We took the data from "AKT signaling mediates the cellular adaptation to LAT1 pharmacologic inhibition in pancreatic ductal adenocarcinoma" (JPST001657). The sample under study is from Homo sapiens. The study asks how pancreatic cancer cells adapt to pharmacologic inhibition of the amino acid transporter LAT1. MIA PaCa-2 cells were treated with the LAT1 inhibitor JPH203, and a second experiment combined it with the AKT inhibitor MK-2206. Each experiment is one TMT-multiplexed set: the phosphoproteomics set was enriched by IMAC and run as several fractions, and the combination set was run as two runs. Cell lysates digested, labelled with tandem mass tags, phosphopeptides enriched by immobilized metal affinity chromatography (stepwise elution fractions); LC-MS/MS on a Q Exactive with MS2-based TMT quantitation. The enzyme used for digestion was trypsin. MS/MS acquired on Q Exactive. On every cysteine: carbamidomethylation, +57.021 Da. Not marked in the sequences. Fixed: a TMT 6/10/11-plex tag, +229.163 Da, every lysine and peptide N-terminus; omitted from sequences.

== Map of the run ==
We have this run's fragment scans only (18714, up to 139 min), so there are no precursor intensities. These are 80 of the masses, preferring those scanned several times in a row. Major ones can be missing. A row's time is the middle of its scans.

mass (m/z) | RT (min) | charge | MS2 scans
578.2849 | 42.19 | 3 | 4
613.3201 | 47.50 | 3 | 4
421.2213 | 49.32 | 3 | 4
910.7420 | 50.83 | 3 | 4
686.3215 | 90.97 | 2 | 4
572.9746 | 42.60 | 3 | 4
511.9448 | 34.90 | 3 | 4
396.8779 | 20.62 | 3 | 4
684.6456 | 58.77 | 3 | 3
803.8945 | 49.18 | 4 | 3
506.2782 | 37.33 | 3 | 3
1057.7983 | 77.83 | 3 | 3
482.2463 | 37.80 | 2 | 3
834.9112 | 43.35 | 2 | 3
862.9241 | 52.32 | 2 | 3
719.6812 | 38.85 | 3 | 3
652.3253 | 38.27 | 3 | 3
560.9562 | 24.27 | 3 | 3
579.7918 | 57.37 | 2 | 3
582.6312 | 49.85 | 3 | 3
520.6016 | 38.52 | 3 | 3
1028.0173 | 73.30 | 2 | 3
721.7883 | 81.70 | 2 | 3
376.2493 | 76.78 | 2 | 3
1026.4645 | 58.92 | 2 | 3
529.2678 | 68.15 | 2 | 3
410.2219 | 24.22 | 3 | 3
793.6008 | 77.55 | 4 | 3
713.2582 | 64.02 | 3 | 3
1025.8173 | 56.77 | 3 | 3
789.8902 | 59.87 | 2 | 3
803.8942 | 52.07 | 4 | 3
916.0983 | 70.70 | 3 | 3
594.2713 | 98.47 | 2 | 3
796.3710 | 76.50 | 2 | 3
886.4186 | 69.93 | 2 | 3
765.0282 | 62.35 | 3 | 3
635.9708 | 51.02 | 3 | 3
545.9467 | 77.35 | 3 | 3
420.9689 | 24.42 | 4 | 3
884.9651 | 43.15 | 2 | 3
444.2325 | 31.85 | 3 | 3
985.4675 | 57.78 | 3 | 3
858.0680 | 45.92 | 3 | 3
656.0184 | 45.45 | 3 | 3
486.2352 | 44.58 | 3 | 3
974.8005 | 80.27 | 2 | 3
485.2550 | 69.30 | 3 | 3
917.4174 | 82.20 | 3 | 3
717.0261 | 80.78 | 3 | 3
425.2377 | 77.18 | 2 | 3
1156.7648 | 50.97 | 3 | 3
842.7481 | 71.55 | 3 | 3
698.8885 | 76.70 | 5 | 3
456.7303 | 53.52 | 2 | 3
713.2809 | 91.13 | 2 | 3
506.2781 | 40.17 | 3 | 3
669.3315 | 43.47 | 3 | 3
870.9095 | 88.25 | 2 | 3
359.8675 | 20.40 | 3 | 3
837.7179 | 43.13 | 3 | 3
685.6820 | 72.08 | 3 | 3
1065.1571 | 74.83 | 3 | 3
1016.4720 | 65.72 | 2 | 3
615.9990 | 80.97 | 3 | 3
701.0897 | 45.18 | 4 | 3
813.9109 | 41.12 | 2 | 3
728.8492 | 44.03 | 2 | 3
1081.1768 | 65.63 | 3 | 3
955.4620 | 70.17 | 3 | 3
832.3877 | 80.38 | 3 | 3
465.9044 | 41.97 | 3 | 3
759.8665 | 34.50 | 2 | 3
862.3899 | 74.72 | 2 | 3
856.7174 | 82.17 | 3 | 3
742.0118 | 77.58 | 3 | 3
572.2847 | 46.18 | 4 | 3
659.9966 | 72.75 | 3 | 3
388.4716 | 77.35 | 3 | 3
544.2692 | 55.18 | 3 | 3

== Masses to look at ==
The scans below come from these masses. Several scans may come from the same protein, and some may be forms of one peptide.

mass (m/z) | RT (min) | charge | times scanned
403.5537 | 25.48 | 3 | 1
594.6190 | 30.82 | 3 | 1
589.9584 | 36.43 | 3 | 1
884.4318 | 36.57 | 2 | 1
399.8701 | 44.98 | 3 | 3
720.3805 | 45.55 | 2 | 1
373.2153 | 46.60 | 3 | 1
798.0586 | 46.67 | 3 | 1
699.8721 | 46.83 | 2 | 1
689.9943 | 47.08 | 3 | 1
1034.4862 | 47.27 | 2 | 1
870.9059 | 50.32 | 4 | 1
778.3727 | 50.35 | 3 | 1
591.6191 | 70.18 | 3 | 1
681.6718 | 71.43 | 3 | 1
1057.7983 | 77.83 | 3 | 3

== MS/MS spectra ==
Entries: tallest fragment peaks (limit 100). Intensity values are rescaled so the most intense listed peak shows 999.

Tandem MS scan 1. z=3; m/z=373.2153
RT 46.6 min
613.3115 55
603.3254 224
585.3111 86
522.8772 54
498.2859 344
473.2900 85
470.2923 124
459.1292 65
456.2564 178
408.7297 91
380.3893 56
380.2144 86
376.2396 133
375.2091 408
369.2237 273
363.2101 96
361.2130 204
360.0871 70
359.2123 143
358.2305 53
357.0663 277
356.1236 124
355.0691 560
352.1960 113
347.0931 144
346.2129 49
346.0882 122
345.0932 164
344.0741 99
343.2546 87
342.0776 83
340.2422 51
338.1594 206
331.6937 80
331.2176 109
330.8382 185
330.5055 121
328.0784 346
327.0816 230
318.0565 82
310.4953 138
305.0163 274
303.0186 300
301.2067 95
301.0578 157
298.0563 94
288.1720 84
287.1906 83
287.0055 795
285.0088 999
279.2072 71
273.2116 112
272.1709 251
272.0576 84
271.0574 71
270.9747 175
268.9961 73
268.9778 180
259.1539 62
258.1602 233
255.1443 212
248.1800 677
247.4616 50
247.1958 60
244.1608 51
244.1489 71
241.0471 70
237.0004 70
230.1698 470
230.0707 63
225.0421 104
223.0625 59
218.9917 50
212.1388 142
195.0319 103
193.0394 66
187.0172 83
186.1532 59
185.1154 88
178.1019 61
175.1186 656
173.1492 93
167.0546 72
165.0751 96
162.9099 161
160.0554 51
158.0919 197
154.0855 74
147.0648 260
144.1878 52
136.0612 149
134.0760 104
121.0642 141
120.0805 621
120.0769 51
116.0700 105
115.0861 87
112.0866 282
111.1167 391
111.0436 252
Fragment ions:
* 175.1186 = y1+
* 272.1709 = y2+
* 369.2237 = y3+
* 185.1154 = y3++
* 456.2564 = y4+
* 603.3254 = y5+
* 380.2144 = y6++
* 359.2123 = b1+
* 258.1602 = b2++
* 331.6937 = b3++
* 375.2091 = b4++
* 158.0919 = y1-NH3+
* 255.1443 = y2-NH3+
* 352.1960 = y3-NH3+
* 585.3111 = y5-H2O+
* 498.2859 = b2-NH3+
* 331.2176 = a1+
* 112.0866 = immonium R-NH3
* 120.0805 = immonium F
* 230.1698 = intact tag
Suggested sequence: ERFSPPR [0.99]
Source protein: Serrate RNA effector molecule homolog (SRRT, Q9BXP5)

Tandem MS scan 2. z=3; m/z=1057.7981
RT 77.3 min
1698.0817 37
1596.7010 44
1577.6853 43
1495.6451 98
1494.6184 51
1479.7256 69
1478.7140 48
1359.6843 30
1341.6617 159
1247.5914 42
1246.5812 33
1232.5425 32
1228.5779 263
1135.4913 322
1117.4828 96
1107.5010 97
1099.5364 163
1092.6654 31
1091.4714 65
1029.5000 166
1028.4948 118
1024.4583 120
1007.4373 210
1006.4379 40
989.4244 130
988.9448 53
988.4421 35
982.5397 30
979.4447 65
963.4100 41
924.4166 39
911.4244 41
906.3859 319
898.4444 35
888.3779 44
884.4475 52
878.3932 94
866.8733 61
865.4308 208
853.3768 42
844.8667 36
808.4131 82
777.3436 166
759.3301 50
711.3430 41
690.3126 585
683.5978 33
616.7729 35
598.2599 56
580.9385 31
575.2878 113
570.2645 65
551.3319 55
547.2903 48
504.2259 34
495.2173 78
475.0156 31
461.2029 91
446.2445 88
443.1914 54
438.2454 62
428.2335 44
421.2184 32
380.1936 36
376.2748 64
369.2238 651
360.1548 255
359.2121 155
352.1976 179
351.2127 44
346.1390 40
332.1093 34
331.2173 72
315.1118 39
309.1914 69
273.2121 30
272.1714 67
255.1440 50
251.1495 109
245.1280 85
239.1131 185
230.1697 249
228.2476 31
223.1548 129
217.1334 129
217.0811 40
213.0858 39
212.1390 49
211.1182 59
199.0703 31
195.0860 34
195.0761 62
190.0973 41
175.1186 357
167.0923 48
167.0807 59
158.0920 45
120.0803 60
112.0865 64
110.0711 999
Fragment ions:
* 175.1186 = y1+
* 272.1714 = y2+
* 369.2238 = y3+
* 963.4100 = y8+
* 359.2121 = b1+
* 446.2445 = b2+
* 575.2878 = b3+
* 690.3126 = b4+
* 777.3436 = b5+
* 906.3859 = b6+
* 1007.4373 = b7+
* 1135.4913 = b8+
* 1232.5425 = b9+
* 866.8733 = b13++
* 158.0920 = y1-NH3+
* 255.1440 = y2-NH3+
* 351.2127 = y3-H2O+
* 352.1976 = y3-NH3+
* 438.2454 = y4-H3PO4+
* 551.3319 = y5-H3PO4+
* 808.4131 = y7-H3PO4+
* 865.4308 = y8-H3PO4+
* 1028.4948 = y9-H3PO4+
* 1099.5364 = y10-H3PO4+
* 1228.5779 = y11-H3PO4+
* 1341.6617 = y12-H3PO4+
* 1478.7140 = y13-H3PO4+
* 428.2335 = b2-H2O+
* 759.3301 = b5-H2O+
* 888.3779 = b6-H2O+
* 989.4244 = b7-H2O+
* 1117.4828 = b8-H2O+
* 1577.6853 = b12-H2O+
* 331.2173 = a1+
* 547.2903 = a3+
* 878.3932 = a6+
* 979.4447 = a7+
* 1107.5010 = a8+
* 199.0703 = internal-SE-H2O
* 211.1182 = internal-TH-CO
* 217.0811 = internal-SE
* 217.1334 = internal-PF-CO
* 223.1548 = internal-HL-CO
* 239.1131 = internal-TH
* 245.1280 = internal-PF
* 251.1495 = internal-HL
* 315.1118 = internal-GPC
* 332.1093 = internal-SED
* 360.1548 = internal-PFD
* 380.1936 = internal-HLE
* 461.2029 = internal-PFDT
* 598.2599 = internal-PFDTH
* 711.3430 = internal-PFDTHL
* 110.0711 = immonium H
* 112.0865 = immonium R-NH3
* 120.0803 = immonium F
* 230.1697 = intact tag
* 1479.7256 = y13-H3PO4+ isotope
Suggested sequence: ESEDSETQPFDTHLEAYGPCLS[+79.9663]PPR [0.99]
Source protein: Mediator of DNA damage checkpoint protein 1 (MDC1, Q14676)

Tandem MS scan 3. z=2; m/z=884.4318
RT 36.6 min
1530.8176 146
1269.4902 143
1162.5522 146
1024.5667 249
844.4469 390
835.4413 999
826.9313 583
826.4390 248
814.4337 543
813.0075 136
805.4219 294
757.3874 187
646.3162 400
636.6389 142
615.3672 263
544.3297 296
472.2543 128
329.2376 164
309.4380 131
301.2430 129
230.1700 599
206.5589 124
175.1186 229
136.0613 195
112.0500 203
Fragment ions:
* 175.1186 = y1+
* 646.3162 = y6+
* 329.2376 = b1+
* 544.3297 = b4+
* 615.3672 = b5+
* 1024.5667 = b9-H3PO4+
* 301.2430 = a1+
* 835.4413 = parent-H3PO4++
* 230.1700 = intact tag
Suggested sequence: VGSAAPSRS[+79.9663]PSETGR [0.85]
Source protein: Protein FAM8A1 (FAM8A1, Q9UBU6)

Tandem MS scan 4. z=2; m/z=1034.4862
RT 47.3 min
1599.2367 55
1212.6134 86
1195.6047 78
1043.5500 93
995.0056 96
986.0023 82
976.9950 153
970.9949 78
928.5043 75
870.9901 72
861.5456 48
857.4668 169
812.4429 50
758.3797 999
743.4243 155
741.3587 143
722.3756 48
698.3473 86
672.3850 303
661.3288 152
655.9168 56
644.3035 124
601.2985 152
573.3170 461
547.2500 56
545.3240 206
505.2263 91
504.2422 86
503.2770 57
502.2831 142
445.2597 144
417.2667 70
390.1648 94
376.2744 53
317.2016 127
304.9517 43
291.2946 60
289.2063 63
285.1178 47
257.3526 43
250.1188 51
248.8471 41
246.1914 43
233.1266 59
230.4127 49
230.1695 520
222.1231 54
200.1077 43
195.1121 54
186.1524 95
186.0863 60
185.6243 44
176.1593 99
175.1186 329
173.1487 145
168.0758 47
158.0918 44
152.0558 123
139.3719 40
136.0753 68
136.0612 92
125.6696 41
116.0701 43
Fragment ions:
* 175.1186 = y1+
* 661.3288 = y5+
* 758.3797 = y6+
* 317.2016 = b1+
* 445.2597 = b2+
* 502.2831 = b3+
* 573.3170 = b4+
* 672.3850 = b5+
* 743.4243 = b6+
* 857.4668 = b7+
* 928.5043 = b8+
* 158.0918 = y1-NH3+
* 547.2500 = y4-NH3+
* 644.3035 = y5-NH3+
* 741.3587 = y6-NH3+
* 1212.6134 = b11-H3PO4+
* 289.2063 = a1+
* 417.2667 = a2+
* 545.3240 = a4+
* 186.0863 = internal-QG
* 195.1121 = internal-PP
* 390.1648 = internal-PYE
* 136.0753 = immonium Y
* 230.1695 = intact tag
Suggested sequence: SQGAVANANST[+79.9663]PPPYER [0.75]; SQGAVANANS[+79.9663]TPPPYER [0.25]
The peaks do not settle the modification site.
Source protein: RNA-binding protein 14 (RBM14, Q96PK6)

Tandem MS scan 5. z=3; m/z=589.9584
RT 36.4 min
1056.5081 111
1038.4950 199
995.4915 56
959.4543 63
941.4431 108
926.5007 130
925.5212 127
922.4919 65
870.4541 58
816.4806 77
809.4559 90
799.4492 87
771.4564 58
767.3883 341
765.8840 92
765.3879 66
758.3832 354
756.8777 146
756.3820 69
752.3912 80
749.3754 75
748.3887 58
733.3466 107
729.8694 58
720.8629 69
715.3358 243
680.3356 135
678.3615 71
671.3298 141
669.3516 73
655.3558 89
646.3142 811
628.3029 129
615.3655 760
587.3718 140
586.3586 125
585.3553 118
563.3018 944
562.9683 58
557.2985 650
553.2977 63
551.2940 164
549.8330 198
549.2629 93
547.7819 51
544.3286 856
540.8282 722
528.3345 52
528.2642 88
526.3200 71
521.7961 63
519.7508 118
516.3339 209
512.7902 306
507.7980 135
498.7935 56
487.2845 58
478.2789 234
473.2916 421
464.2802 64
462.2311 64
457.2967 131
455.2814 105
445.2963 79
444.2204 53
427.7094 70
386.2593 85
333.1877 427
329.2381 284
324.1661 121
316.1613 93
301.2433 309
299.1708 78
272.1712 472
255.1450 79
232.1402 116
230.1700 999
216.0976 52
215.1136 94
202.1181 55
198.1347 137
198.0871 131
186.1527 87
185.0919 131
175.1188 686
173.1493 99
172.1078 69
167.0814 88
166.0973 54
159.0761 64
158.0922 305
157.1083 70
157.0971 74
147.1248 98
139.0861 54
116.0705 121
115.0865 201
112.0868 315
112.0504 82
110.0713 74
Same neutral mass as scan 3, in a different charge state and at about the same time. Recurring here: that scan's b1+, b4+, b5+, y1+ and y6+.
Fragment ions:
* 175.1188 = y1+
* 232.1402 = y2+
* 333.1877 = y3+
* 462.2311 = y4+
* 549.2629 = y5+
* 646.3142 = y6+
* 329.2381 = b1+
* 386.2593 = b2+
* 473.2916 = b3+
* 544.3286 = b4+
* 615.3655 = b5+
* 799.4492 = b7+
* 478.2789 = b8++
* 157.1083 = y1-H2O+
* 158.0922 = y1-NH3+
* 215.1136 = y2-NH3+
* 316.1613 = y3-NH3+
* 444.2204 = y4-H2O+
* 628.3029 = y6-H2O+
* 715.3358 = y7-H3PO4+
* 528.2642 = y10-H3PO4++
* 671.3298 = y14-H3PO4++
* 455.2814 = b3-H2O+
* 526.3200 = b4-H2O+
* 512.7902 = b9-H3PO4++
* 669.3516 = b12-H3PO4++
* 748.3887 = b14-H3PO4++
* 301.2433 = a1+
* 445.2963 = a3+
* 516.3339 = a4+
* 587.3718 = a5+
* 771.4564 = a7+
* 557.2985 = parent-H3PO4+++
* 157.0971 = internal-PS-CO
* 159.0761 = internal-SA
* 167.0814 = internal-PS-H2O
* 185.0919 = internal-PS
* 198.0871 = internal-GSA-H2O
* 216.0976 = internal-GSA
* 112.0868 = immonium R-NH3
* 230.1700 = intact tag
Suggested sequence: VGSAAPSRS[+79.9663]PSETGR [0.98]
Source protein: Protein FAM8A1 (FAM8A1, Q9UBU6)

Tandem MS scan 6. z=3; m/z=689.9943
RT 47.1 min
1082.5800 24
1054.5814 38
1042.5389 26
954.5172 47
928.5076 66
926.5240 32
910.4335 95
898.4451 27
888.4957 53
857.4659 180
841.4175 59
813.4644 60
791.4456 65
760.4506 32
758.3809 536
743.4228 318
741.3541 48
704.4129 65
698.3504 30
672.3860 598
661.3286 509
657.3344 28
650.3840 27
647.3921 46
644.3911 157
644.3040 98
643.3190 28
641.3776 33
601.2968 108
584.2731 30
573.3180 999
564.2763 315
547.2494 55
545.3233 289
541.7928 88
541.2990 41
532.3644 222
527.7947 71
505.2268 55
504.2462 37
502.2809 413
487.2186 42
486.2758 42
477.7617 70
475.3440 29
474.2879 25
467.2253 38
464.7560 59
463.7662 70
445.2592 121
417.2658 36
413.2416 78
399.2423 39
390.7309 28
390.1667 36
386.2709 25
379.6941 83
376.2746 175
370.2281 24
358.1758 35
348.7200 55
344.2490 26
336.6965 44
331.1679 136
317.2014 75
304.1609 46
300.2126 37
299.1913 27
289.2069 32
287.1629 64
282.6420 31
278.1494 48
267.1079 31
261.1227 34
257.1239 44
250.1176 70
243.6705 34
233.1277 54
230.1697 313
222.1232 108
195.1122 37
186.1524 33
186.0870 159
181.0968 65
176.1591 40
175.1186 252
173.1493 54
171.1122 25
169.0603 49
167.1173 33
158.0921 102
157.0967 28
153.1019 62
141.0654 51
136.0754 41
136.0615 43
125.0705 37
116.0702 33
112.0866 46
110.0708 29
Fragment ions:
* 175.1186 = y1+
* 304.1609 = y2+
* 467.2253 = y3+
* 564.2763 = y4+
* 282.6420 = y4++
* 661.3286 = y5+
* 331.1679 = y5++
* 758.3809 = y6+
* 379.6941 = y6++
* 317.2014 = b1+
* 445.2592 = b2+
* 502.2809 = b3+
* 573.3180 = b4+
* 672.3860 = b5+
* 743.4228 = b6+
* 857.4659 = b7+
* 928.5076 = b8+
* 1042.5389 = b9+
* 158.0921 = y1-NH3+
* 547.2494 = y4-NH3+
* 643.3190 = y5-H2O+
* 644.3040 = y5-NH3+
* 741.3541 = y6-NH3+
* 841.4175 = y7-H3PO4+
* 289.2069 = a1+
* 417.2658 = a2+
* 474.2879 = a3+
* 545.3233 = a4+
* 644.3911 = a5+
* 657.3344 = parent-H3PO4+++
* 167.1173 = internal-PP-CO
* 171.1122 = internal-AV
* 186.0870 = internal-QG
* 195.1122 = internal-PP
* 233.1277 = internal-PY-CO
* 257.1239 = internal-QGA
* 261.1227 = internal-PY
* 358.1758 = internal-PPY
* 390.1667 = internal-PYE
* 487.2186 = internal-PPYE
* 584.2731 = internal-PPPYE
* 112.0866 = immonium R-NH3
* 136.0754 = immonium Y
* 230.1697 = intact tag
Suggested sequence: SQGAVANANST[+79.9663]PPPYER [0.90]; SQGAVANANS[+79.9663]TPPPYER [0.05]
The peaks do not settle the modification site.
Source protein: RNA-binding protein 14 (RBM14, Q96PK6)

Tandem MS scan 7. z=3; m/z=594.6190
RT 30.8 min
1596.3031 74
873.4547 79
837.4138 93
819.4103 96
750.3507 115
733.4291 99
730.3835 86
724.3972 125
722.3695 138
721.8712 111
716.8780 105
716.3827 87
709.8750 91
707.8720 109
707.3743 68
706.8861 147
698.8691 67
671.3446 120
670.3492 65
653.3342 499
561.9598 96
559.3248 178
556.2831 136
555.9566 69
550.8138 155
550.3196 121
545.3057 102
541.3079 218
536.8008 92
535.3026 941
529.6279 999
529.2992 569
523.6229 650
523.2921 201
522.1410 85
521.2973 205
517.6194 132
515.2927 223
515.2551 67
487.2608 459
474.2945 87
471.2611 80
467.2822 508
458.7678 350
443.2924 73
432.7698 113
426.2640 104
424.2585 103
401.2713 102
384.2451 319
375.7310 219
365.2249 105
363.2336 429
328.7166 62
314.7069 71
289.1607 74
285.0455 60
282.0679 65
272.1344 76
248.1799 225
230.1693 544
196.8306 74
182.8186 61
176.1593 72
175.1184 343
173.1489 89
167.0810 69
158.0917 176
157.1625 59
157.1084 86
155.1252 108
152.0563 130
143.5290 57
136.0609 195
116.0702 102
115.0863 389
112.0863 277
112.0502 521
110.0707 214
Fragment ions:
* 175.1184 = y1+
* 289.1607 = y3+
* 487.2608 = y5+
* 443.2924 = b2+
* 384.2451 = b5++
* 432.7698 = b6++
* 157.1084 = y1-H2O+
* 158.0917 = y1-NH3+
* 272.1344 = y3-NH3+
* 556.2831 = y6-H3PO4+
* 653.3342 = y7-H3PO4+
* 426.2640 = b2-NH3+
* 375.7310 = b5-NH3++
* 424.2585 = b6-NH3++
* 467.2822 = b7-H3PO4++
* 561.9598 = parent-H3PO4+++
* 112.0863 = immonium R-NH3
* 230.1693 = intact tag
Suggested sequence: GRPARPS[+79.9663]PS[+79.9663]PTGGR [0.95]
Source protein: Centrosomal protein CCDC61 (CCDC61, Q9Y6R9)

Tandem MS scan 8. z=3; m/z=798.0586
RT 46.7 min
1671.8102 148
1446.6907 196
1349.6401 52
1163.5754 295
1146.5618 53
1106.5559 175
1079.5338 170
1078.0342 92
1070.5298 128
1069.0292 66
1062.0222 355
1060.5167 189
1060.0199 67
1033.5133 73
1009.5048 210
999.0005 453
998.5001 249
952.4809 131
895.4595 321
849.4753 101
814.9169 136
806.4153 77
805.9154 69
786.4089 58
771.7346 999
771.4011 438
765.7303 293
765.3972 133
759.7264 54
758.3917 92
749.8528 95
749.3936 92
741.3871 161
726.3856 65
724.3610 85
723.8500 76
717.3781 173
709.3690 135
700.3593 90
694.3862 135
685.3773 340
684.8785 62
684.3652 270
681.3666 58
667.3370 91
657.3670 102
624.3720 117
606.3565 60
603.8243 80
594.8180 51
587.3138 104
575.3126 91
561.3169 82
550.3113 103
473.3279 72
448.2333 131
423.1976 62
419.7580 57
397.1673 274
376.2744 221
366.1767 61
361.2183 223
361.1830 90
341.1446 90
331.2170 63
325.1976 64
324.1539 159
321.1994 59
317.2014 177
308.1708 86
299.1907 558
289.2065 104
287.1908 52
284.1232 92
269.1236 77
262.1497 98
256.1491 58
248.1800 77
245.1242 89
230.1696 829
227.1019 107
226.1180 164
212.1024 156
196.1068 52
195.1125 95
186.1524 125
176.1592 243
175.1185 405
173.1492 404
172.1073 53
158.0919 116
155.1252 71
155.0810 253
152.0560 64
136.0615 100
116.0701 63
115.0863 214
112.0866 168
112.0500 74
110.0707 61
Fragment ions:
* 175.1185 = y1+
* 262.1497 = y2+
* 361.2183 = y3+
* 587.3138 = y5+
* 684.3652 = y6+
* 741.3871 = y7+
* 895.4595 = y9+
* 448.2333 = y9++
* 952.4809 = y10+
* 1009.5048 = y11+
* 1106.5559 = y12+
* 1163.5754 = y13+
* 1349.6401 = y15+
* 1446.6907 = y16+
* 723.8500 = y16++
* 1671.8102 = y18+
* 998.5001 = y21++
* 397.1673 = b1+
* 361.1830 = b4++
* 158.0919 = y1-NH3+
* 245.1242 = y2-NH3+
* 172.1073 = y3-H2O++
* 667.3370 = y6-NH3+
* 724.3610 = y7-NH3+
* 594.8180 = b10-H3PO4++
* 700.3593 = b13-H3PO4++
* 805.9154 = b16-H3PO4++
* 765.3972 = parent-H3PO4+++
* 212.1024 = internal-GPG
* 269.1236 = internal-GPGG
* 284.1232 = internal-PGE
* 324.1539 = internal-PPE
* 325.1976 = internal-PAR
* 341.1446 = internal-PGEG
* 366.1767 = internal-PGGPG
* 423.1976 = internal-PGGPGG
* 550.3113 = internal-PARPQ
* 112.0866 = immonium R-NH3
* 230.1696 = intact tag
* 765.7303 = parent-H3PO4+++ isotope
* 806.4153 = b16-H3PO4++ isotope
* 999.0005 = y21++ isotope
Suggested sequence: S[+79.9663]PARPQPGEGPGGPGGPPEVSR [0.99]
Source protein: Pleckstrin homology domain-containing family A member 4 (PLEKHA4, Q9H4M7)

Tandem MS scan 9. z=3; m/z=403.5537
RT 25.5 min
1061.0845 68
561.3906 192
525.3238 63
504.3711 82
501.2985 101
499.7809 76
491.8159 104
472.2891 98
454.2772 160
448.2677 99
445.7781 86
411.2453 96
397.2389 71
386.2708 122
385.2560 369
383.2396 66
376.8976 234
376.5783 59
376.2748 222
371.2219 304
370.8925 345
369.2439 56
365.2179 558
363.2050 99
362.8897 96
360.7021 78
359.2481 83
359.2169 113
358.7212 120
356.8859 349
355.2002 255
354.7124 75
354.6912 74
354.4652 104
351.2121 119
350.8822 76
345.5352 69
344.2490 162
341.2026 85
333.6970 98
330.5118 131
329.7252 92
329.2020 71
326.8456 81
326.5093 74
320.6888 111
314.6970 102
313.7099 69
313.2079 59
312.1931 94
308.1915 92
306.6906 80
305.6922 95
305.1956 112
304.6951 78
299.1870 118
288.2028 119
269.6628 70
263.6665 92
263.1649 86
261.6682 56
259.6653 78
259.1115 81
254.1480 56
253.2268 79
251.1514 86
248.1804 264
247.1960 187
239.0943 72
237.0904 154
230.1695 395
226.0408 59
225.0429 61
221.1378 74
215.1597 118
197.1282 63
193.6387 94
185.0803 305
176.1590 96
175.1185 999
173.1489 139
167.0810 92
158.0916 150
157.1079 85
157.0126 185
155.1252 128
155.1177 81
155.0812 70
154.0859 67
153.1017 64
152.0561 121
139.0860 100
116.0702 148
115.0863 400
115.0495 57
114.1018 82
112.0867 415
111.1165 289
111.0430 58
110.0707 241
Fragment ions:
* 175.1185 = y1+
* 288.2028 = y2+
* 385.2560 = y3+
* 386.2708 = b1+
* 193.6387 = b1++
* 501.2985 = b2+
* 251.1514 = b2++
* 329.2020 = b3++
* 157.1079 = y1-H2O+
* 158.0916 = y1-NH3+
* 454.2772 = y4-H3PO4+
* 305.6922 = y5-H3PO4++
* 363.2050 = y6-H3PO4++
* 320.6888 = b3-NH3++
* 370.8925 = parent-H3PO4+++
* 112.0867 = immonium R-NH3
* 230.1695 = intact tag
Suggested sequence: RDRS[+79.9663]PLR [0.35]; RDRS[+79.9663]PIR [0.20]
The sequence fits with Ile and with Leu.
Source protein: RNA-binding protein 14 (RBM14, Q96PK6) (or a close relative), if the peptide is right

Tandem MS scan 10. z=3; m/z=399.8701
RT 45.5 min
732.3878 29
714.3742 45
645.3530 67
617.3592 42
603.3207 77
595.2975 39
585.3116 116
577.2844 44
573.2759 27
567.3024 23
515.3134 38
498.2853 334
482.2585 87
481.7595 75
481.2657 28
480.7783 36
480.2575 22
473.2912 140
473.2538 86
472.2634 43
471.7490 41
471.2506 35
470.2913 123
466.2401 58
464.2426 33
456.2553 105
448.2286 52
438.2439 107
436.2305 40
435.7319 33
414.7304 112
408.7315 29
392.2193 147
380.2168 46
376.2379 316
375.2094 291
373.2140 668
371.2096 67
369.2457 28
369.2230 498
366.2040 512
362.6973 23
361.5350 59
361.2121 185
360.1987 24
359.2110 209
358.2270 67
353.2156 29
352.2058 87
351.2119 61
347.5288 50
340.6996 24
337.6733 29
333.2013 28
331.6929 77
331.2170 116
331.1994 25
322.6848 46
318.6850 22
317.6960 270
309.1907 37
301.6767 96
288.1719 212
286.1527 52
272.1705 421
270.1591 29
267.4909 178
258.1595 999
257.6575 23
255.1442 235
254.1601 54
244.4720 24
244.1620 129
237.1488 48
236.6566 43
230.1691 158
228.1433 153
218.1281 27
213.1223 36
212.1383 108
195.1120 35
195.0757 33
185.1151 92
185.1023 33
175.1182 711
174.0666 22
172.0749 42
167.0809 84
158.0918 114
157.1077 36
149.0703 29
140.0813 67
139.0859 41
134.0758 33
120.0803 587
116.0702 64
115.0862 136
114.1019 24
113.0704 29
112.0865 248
Compared with scan 1, this peptide measures about 79.96 Da heavier. Recurring here: that scan's b1+, b2++, b3++, y1+, y2+, y3+ and y3++.
Fragment ions:
* 175.1182 = y1+
* 272.1705 = y2+
* 369.2230 = y3+
* 185.1151 = y3++
* 359.2110 = b1+
* 515.3134 = b2+
* 258.1595 = b2++
* 331.6929 = b3++
* 157.1077 = y1-H2O+
* 158.0918 = y1-NH3+
* 254.1601 = y2-H2O+
* 255.1442 = y2-NH3+
* 351.2119 = y3-H2O+
* 438.2439 = y4-H3PO4+
* 585.3116 = y5-H3PO4+
* 371.2096 = y6-H3PO4++
* 498.2853 = b2-NH3+
* 645.3530 = b3-NH3+
* 322.6848 = b3-H2O++
* 366.2040 = b4-H3PO4++
* 414.7304 = b5-H3PO4++
* 331.2170 = a1+
* 195.1120 = internal-PP
* 112.0865 = immonium R-NH3
* 120.0803 = immonium F
* 230.1691 = intact tag
Suggested sequence: ERFS[+79.9663]PPR [0.99]
Source protein: Serrate RNA effector molecule homolog (SRRT, Q9BXP5)

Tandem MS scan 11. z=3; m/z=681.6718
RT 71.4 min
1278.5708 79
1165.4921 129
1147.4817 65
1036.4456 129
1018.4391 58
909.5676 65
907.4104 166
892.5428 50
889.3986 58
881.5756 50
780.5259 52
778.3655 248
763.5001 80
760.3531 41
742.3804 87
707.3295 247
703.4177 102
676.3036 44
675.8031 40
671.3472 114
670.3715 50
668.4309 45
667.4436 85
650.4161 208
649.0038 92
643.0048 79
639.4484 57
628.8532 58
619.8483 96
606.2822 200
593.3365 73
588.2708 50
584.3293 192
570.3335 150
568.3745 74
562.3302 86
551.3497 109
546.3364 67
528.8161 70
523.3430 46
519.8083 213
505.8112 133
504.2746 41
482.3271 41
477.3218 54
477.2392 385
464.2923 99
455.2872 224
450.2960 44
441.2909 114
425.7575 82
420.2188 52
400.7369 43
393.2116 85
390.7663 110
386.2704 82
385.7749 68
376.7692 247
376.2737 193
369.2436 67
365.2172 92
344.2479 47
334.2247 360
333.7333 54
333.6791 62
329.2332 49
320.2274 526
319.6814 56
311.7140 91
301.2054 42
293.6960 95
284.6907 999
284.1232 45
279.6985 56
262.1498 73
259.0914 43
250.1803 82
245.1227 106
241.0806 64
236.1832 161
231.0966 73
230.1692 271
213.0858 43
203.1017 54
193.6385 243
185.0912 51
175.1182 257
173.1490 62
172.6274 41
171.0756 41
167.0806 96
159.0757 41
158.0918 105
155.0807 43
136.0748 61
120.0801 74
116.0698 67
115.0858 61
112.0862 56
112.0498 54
Fragment ions:
* 175.1182 = y1+
* 262.1498 = y2+
* 420.2188 = y4+
* 477.2392 = y5+
* 606.2822 = y6+
* 707.3295 = y7+
* 778.3655 = y8+
* 907.4104 = y9+
* 1036.4456 = y10+
* 1165.4921 = y11+
* 1278.5708 = y12+
* 386.2704 = b1+
* 193.6385 = b1++
* 250.1803 = b2++
* 333.6791 = b3++
* 504.2746 = b6++
* 158.0918 = y1-NH3+
* 245.1227 = y2-NH3+
* 588.2708 = y6-H2O+
* 760.3531 = y8-H2O+
* 889.3986 = y9-H2O+
* 1018.4391 = y10-H2O+
* 1147.4817 = y11-H2O+
* 482.3271 = b2-NH3+
* 568.3745 = b3-H3PO4+
* 284.6907 = b3-H3PO4++
* 667.4436 = b4-H3PO4+
* 334.2247 = b4-H3PO4++
* 780.5259 = b5-H3PO4+
* 390.7663 = b5-H3PO4++
* 909.5676 = b6-H3PO4+
* 455.2872 = b6-H3PO4++
* 519.8083 = b7-H3PO4++
* 584.3293 = b8-H3PO4++
* 619.8483 = b9-H3PO4++
* 670.3715 = b10-H3PO4++
* 649.0038 = parent-H3PO4+++
* 159.0757 = internal-GT
* 203.1017 = internal-TE-CO
* 213.0858 = internal-TE-H2O
* 231.0966 = internal-TE
* 241.0806 = internal-EE-H2O
* 259.0914 = internal-EE
* 112.0862 = immonium R-NH3
* 230.1692 = intact tag
Suggested sequence: RLS[+79.9663]VLEEEATEGGTSR [0.99]
Source protein: Calpain-15 (CAPN15, O75808)

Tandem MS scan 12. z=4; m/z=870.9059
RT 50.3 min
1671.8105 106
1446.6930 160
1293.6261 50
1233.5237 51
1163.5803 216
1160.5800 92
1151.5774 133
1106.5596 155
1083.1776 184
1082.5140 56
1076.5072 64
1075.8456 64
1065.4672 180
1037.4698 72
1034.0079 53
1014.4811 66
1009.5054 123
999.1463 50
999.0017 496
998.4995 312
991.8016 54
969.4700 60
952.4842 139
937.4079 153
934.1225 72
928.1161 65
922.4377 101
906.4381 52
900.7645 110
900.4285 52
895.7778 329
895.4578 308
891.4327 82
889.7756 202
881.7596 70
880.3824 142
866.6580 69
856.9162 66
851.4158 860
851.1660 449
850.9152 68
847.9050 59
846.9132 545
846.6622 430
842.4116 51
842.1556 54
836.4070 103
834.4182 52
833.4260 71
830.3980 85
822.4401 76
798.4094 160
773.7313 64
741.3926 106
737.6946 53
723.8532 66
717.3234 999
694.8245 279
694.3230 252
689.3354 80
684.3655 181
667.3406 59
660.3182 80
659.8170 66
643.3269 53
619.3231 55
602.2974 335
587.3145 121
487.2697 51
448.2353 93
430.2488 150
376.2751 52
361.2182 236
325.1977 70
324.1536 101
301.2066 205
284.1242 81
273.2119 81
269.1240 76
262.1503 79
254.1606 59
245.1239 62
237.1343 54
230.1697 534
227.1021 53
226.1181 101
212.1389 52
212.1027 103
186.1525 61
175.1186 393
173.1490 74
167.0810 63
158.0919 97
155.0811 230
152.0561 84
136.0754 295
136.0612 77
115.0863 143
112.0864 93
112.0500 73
Against scan 8, this peptide measures about 1088.44 Da heavier. Shared peaks include that scan's y10+, y11+, y12+, y13+, y16+, y16++, y18+ and y21++.
Fragment ions:
* 175.1186 = y1+
* 262.1503 = y2+
* 361.2182 = y3+
* 587.3145 = y5+
* 684.3655 = y6+
* 741.3926 = y7+
* 798.4094 = y8+
* 895.4578 = y9+
* 448.2353 = y9++
* 952.4842 = y10+
* 1009.5054 = y11+
* 1106.5596 = y12+
* 1163.5803 = y13+
* 1446.6930 = y16+
* 723.8532 = y16++
* 1671.8105 = y18+
* 836.4070 = y18++
* 998.4995 = y21++
* 301.2066 = b1+
* 430.2488 = b2+
* 487.2697 = b3+
* 602.2974 = b4+
* 717.3234 = b5+
* 880.3824 = b6+
* 937.4079 = b7+
* 1065.4672 = b8+
* 659.8170 = b10++
* 158.0919 = y1-NH3+
* 245.1239 = y2-NH3+
* 667.3406 = y6-NH3+
* 694.3230 = b11-H3PO4++
* 273.2119 = a1+
* 1037.4698 = a8+
* 866.6580 = parent-NH3++++
* 155.0811 = internal-PG
* 212.1027 = internal-GPG
* 226.1181 = internal-QP
* 227.1021 = internal-PE
* 254.1606 = internal-PR
* 269.1240 = internal-GPGG
* 284.1242 = internal-PGE
* 324.1536 = internal-PPE
* 325.1977 = internal-PAR
* 112.0864 = immonium R-NH3
* 136.0754 = immonium Y
* 230.1697 = intact tag
* 660.3182 = b10++ isotope
* 694.8245 = b11-H3PO4++ isotope
* 999.0017 = y21++ isotope
Suggested sequence: AEGDDYGQPRS[+79.9663]PARPQPGEGPGGPGGPPEVSR [0.99]
Source protein: Pleckstrin homology domain-containing family A member 4 (PLEKHA4, Q9H4M7)

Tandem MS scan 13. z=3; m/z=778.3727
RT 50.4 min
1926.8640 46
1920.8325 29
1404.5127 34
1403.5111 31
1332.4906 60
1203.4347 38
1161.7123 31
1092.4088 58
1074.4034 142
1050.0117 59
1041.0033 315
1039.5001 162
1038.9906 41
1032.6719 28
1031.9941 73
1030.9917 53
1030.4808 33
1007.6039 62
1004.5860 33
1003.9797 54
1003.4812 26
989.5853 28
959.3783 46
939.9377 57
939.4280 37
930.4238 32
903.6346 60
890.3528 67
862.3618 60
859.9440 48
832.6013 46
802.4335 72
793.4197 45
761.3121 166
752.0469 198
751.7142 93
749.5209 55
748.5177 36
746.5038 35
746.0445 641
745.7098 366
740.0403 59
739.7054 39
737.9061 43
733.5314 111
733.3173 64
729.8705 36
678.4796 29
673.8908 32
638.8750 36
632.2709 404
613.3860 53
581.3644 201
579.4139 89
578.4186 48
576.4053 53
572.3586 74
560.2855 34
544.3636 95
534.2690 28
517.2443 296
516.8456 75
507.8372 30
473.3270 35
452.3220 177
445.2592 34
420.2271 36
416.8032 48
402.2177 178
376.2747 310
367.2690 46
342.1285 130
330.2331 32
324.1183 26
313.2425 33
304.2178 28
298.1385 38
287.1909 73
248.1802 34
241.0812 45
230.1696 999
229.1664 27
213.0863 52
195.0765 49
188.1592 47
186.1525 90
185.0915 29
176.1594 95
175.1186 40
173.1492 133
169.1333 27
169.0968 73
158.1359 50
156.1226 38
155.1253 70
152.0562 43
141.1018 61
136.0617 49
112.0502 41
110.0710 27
Fragment ions:
* 376.2747 = y1+
* 733.5314 = y2+
* 367.2690 = y2++
* 832.6013 = y3+
* 416.8032 = y3++
* 903.6346 = y4+
* 452.3220 = y4++
* 1032.6719 = y5+
* 516.8456 = y5++
* 1161.7123 = y6+
* 581.3644 = y6++
* 638.8750 = y7++
* 287.1909 = b1+
* 402.2177 = b2+
* 517.2443 = b3+
* 632.2709 = b4+
* 761.3121 = b5+
* 890.3528 = b6+
* 507.8372 = y5-H2O++
* 572.3586 = y6-H2O++
* 737.9061 = y9-H3PO4++
* 802.4335 = y10-H3PO4++
* 859.9440 = y11-H3PO4++
* 959.3783 = b7-H3PO4+
* 1074.4034 = b8-H3PO4+
* 1203.4347 = b9-H3PO4+
* 1332.4906 = b10-H3PO4+
* 930.4238 = b13-H3PO4++
* 733.3173 = a5+
* 862.3618 = a6+
* 745.7098 = parent-H3PO4+++
* 230.1696 = intact tag
* 746.0445 = parent-H3PO4+++ isotope
Suggested sequence: GDDDEES[+79.9663]DEEAVKK [0.99]
Source protein: U4/U6 small nuclear ribonucleoprotein Prp3 (PRPF3, O43395)

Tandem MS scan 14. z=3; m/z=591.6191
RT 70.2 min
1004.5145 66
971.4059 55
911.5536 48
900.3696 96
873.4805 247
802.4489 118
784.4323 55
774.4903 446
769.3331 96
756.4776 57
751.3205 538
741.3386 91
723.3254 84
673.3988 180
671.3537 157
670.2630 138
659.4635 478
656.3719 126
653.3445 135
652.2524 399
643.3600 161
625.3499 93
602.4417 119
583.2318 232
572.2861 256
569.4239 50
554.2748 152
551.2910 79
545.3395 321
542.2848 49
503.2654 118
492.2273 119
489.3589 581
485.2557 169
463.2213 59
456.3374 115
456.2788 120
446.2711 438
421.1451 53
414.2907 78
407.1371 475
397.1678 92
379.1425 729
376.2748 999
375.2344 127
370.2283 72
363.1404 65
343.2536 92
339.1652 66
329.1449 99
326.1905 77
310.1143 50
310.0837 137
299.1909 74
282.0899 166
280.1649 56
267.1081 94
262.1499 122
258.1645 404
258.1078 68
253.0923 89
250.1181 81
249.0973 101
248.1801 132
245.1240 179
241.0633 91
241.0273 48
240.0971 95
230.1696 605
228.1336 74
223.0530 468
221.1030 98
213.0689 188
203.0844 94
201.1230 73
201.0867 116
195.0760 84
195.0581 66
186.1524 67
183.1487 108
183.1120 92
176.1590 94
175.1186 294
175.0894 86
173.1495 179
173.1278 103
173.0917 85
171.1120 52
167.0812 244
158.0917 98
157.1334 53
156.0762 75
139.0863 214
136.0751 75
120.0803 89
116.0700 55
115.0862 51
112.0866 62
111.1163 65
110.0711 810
Fragment ions:
* 175.1186 = y1+
* 262.1499 = y2+
* 375.2344 = y3+
* 446.2711 = y4+
* 545.3395 = y5+
* 673.3988 = y6+
* 873.4805 = y8+
* 1004.5145 = y9+
* 397.1678 = b1+
* 583.2318 = b3+
* 670.2630 = b4+
* 769.3331 = b5+
* 900.3696 = b6+
* 971.4059 = b7+
* 158.0917 = y1-NH3+
* 245.1240 = y2-NH3+
* 656.3719 = y6-NH3+
* 784.4323 = y7-H2O+
* 370.2283 = b2-H3PO4+
* 485.2557 = b3-H3PO4+
* 572.2861 = b4-H3PO4+
* 652.2524 = b4-H2O+
* 671.3537 = b5-H3PO4+
* 751.3205 = b5-H2O+
* 741.3386 = a5+
* 329.1449 = internal-AEQ
* 112.0866 = immonium R-NH3
* 230.1696 = intact tag
Suggested sequence: S[+79.9663]ADSVMAEQVALSR [0.99]
Source protein: Isoform 3 of Glucose-6-phosphate 1-dehydrogenase (G6PD, P11413-3)

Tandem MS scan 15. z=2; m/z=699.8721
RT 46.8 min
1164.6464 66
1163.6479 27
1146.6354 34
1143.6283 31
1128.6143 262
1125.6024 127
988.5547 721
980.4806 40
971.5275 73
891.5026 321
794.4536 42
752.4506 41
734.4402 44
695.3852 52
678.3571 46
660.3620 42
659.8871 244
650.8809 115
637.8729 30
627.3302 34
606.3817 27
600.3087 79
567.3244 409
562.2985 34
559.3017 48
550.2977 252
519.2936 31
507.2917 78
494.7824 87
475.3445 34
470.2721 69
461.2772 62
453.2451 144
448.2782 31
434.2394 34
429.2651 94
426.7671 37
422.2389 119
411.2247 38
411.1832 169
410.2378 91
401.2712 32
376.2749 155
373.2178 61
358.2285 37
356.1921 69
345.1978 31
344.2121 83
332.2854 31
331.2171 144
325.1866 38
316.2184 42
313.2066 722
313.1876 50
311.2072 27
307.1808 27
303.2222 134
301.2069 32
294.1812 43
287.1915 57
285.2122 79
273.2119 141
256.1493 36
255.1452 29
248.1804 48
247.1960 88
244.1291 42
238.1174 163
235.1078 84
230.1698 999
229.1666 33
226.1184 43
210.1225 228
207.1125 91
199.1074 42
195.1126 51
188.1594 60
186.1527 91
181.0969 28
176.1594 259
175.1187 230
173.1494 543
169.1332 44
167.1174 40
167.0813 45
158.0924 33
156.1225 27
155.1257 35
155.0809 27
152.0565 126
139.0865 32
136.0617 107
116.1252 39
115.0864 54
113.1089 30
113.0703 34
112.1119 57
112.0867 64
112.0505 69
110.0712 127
Fragment ions:
* 175.1187 = y1+
* 373.2178 = y3+
* 470.2721 = y4+
* 567.3244 = y5+
* 695.3852 = y6+
* 794.4536 = y7+
* 891.5026 = y8+
* 988.5547 = y9+
* 494.7824 = y9++
* 411.1832 = b1+
* 158.0924 = y1-NH3+
* 356.1921 = y3-NH3+
* 453.2451 = y4-NH3+
* 550.2977 = y5-NH3+
* 678.3571 = y6-NH3+
* 971.5275 = y9-NH3+
* 606.3817 = b4-H3PO4+
* 734.4402 = b5-H3PO4+
* 650.8809 = parent-H3PO4++
* 294.1812 = internal-PPV
* 325.1866 = internal-PVQ
* 422.2389 = internal-PPVQ
* 519.2936 = internal-PPVQP
* 112.0867 = immonium R-NH3
* 230.1698 = intact tag
Suggested sequence: T[+79.9663]PPVQPPPTR [0.99]
Source protein: Centrosomal protein CCDC61 (CCDC61, Q9Y6R9)

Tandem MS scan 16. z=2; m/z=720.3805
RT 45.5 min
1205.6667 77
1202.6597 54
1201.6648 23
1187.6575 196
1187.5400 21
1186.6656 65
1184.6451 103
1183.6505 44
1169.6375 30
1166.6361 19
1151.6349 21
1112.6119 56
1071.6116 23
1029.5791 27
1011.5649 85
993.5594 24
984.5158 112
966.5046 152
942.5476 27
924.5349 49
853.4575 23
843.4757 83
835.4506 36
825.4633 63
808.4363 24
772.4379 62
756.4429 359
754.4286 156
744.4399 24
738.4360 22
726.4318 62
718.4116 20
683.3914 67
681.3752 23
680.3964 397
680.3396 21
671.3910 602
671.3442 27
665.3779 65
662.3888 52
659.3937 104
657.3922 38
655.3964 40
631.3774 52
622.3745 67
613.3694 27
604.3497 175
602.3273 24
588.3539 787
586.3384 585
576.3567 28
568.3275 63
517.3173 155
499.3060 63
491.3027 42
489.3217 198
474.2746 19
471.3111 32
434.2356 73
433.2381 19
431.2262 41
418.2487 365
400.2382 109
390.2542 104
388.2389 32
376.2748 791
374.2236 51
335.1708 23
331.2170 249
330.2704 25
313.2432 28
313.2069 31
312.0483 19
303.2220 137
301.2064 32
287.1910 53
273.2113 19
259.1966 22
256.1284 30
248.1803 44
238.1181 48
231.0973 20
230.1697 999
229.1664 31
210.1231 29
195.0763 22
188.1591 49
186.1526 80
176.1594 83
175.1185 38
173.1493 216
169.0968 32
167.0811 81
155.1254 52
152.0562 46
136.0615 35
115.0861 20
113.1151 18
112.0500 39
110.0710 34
Fragment ions:
* 376.2748 = y1+
* 491.3027 = y2+
* 588.3539 = y3+
* 659.3937 = y4+
* 756.4429 = y5+
* 331.2170 = b1+
* 418.2487 = b2+
* 517.3173 = b3+
* 474.2746 = y2-NH3+
* 738.4360 = y5-H2O+
* 825.4633 = y6-H3PO4+
* 924.5349 = y7-H3PO4+
* 1011.5649 = y8-H3PO4+
* 400.2382 = b2-H2O+
* 499.3060 = b3-H2O+
* 586.3384 = b4-H3PO4+
* 683.3914 = b5-H3PO4+
* 754.4286 = b6-H3PO4+
* 966.5046 = b8-H3PO4+
* 303.2220 = a1+
* 390.2542 = a2+
* 489.3217 = a3+
* 671.3910 = parent-H3PO4++
* 169.0968 = internal-PA
* 230.1697 = intact tag
Suggested sequence: TSVS[+79.9663]PAPDK [0.99]
Source protein: Zinc finger protein 217 (ZNF217, O75362)

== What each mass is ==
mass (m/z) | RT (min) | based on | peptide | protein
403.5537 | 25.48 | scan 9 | RDRS[+79.9663]PLR (only a guess) | RBM14 (or a close relative), if the peptide is right
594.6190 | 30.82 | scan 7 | GRPARPS[+79.9663]PS[+79.9663]PTGGR | CCDC61
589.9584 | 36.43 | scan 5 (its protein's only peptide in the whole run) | VGSAAPSRS[+79.9663]PSETGR | FAM8A1 (rests on one peptide)
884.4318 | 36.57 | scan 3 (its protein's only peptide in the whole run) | VGSAAPSRS[+79.9663]PSETGR | FAM8A1 (rests on one peptide)
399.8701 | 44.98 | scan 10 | ERFS[+79.9663]PPR | SRRT
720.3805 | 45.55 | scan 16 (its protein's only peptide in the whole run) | TSVS[+79.9663]PAPDK | ZNF217 (rests on one peptide)
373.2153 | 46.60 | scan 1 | ERFSPPR | SRRT
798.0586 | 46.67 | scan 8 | S[+79.9663]PARPQPGEGPGGPGGPPEVSR | PLEKHA4
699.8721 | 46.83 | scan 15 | T[+79.9663]PPVQPPPTR | CCDC61
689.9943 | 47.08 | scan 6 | SQGAVANANST[+79.9663]PPPYER (site uncertain) | RBM14
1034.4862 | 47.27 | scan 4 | SQGAVANANST[+79.9663]PPPYER (site uncertain) | RBM14
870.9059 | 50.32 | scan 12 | AEGDDYGQPRS[+79.9663]PARPQPGEGPGGPGGPPEVSR | PLEKHA4
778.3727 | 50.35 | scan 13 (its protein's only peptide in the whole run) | GDDDEES[+79.9663]DEEAVKK | PRPF3 (rests on one peptide)
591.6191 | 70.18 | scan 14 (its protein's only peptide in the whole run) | S[+79.9663]ADSVMAEQVALSR | G6PD (rests on one peptide)
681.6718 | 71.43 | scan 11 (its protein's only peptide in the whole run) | RLS[+79.9663]VLEEEATEGGTSR | CAPN15 (rests on one peptide)
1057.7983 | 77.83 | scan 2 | ESEDSETQPFDTHLEAYGPCLS[+79.9663]PPR | MDC1

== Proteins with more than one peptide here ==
- Scans 7 and 15: 2 peptides of Centrosomal protein CCDC61 (CCDC61, Q9Y6R9). These scans cover residues 285-294 and 328-341 of its 512 residues.
- Scans 8 and 12: 2 peptides of Pleckstrin homology domain-containing family A member 4 (PLEKHA4, Q9H4M7). These scans cover residues 154-185 of its 779 residues.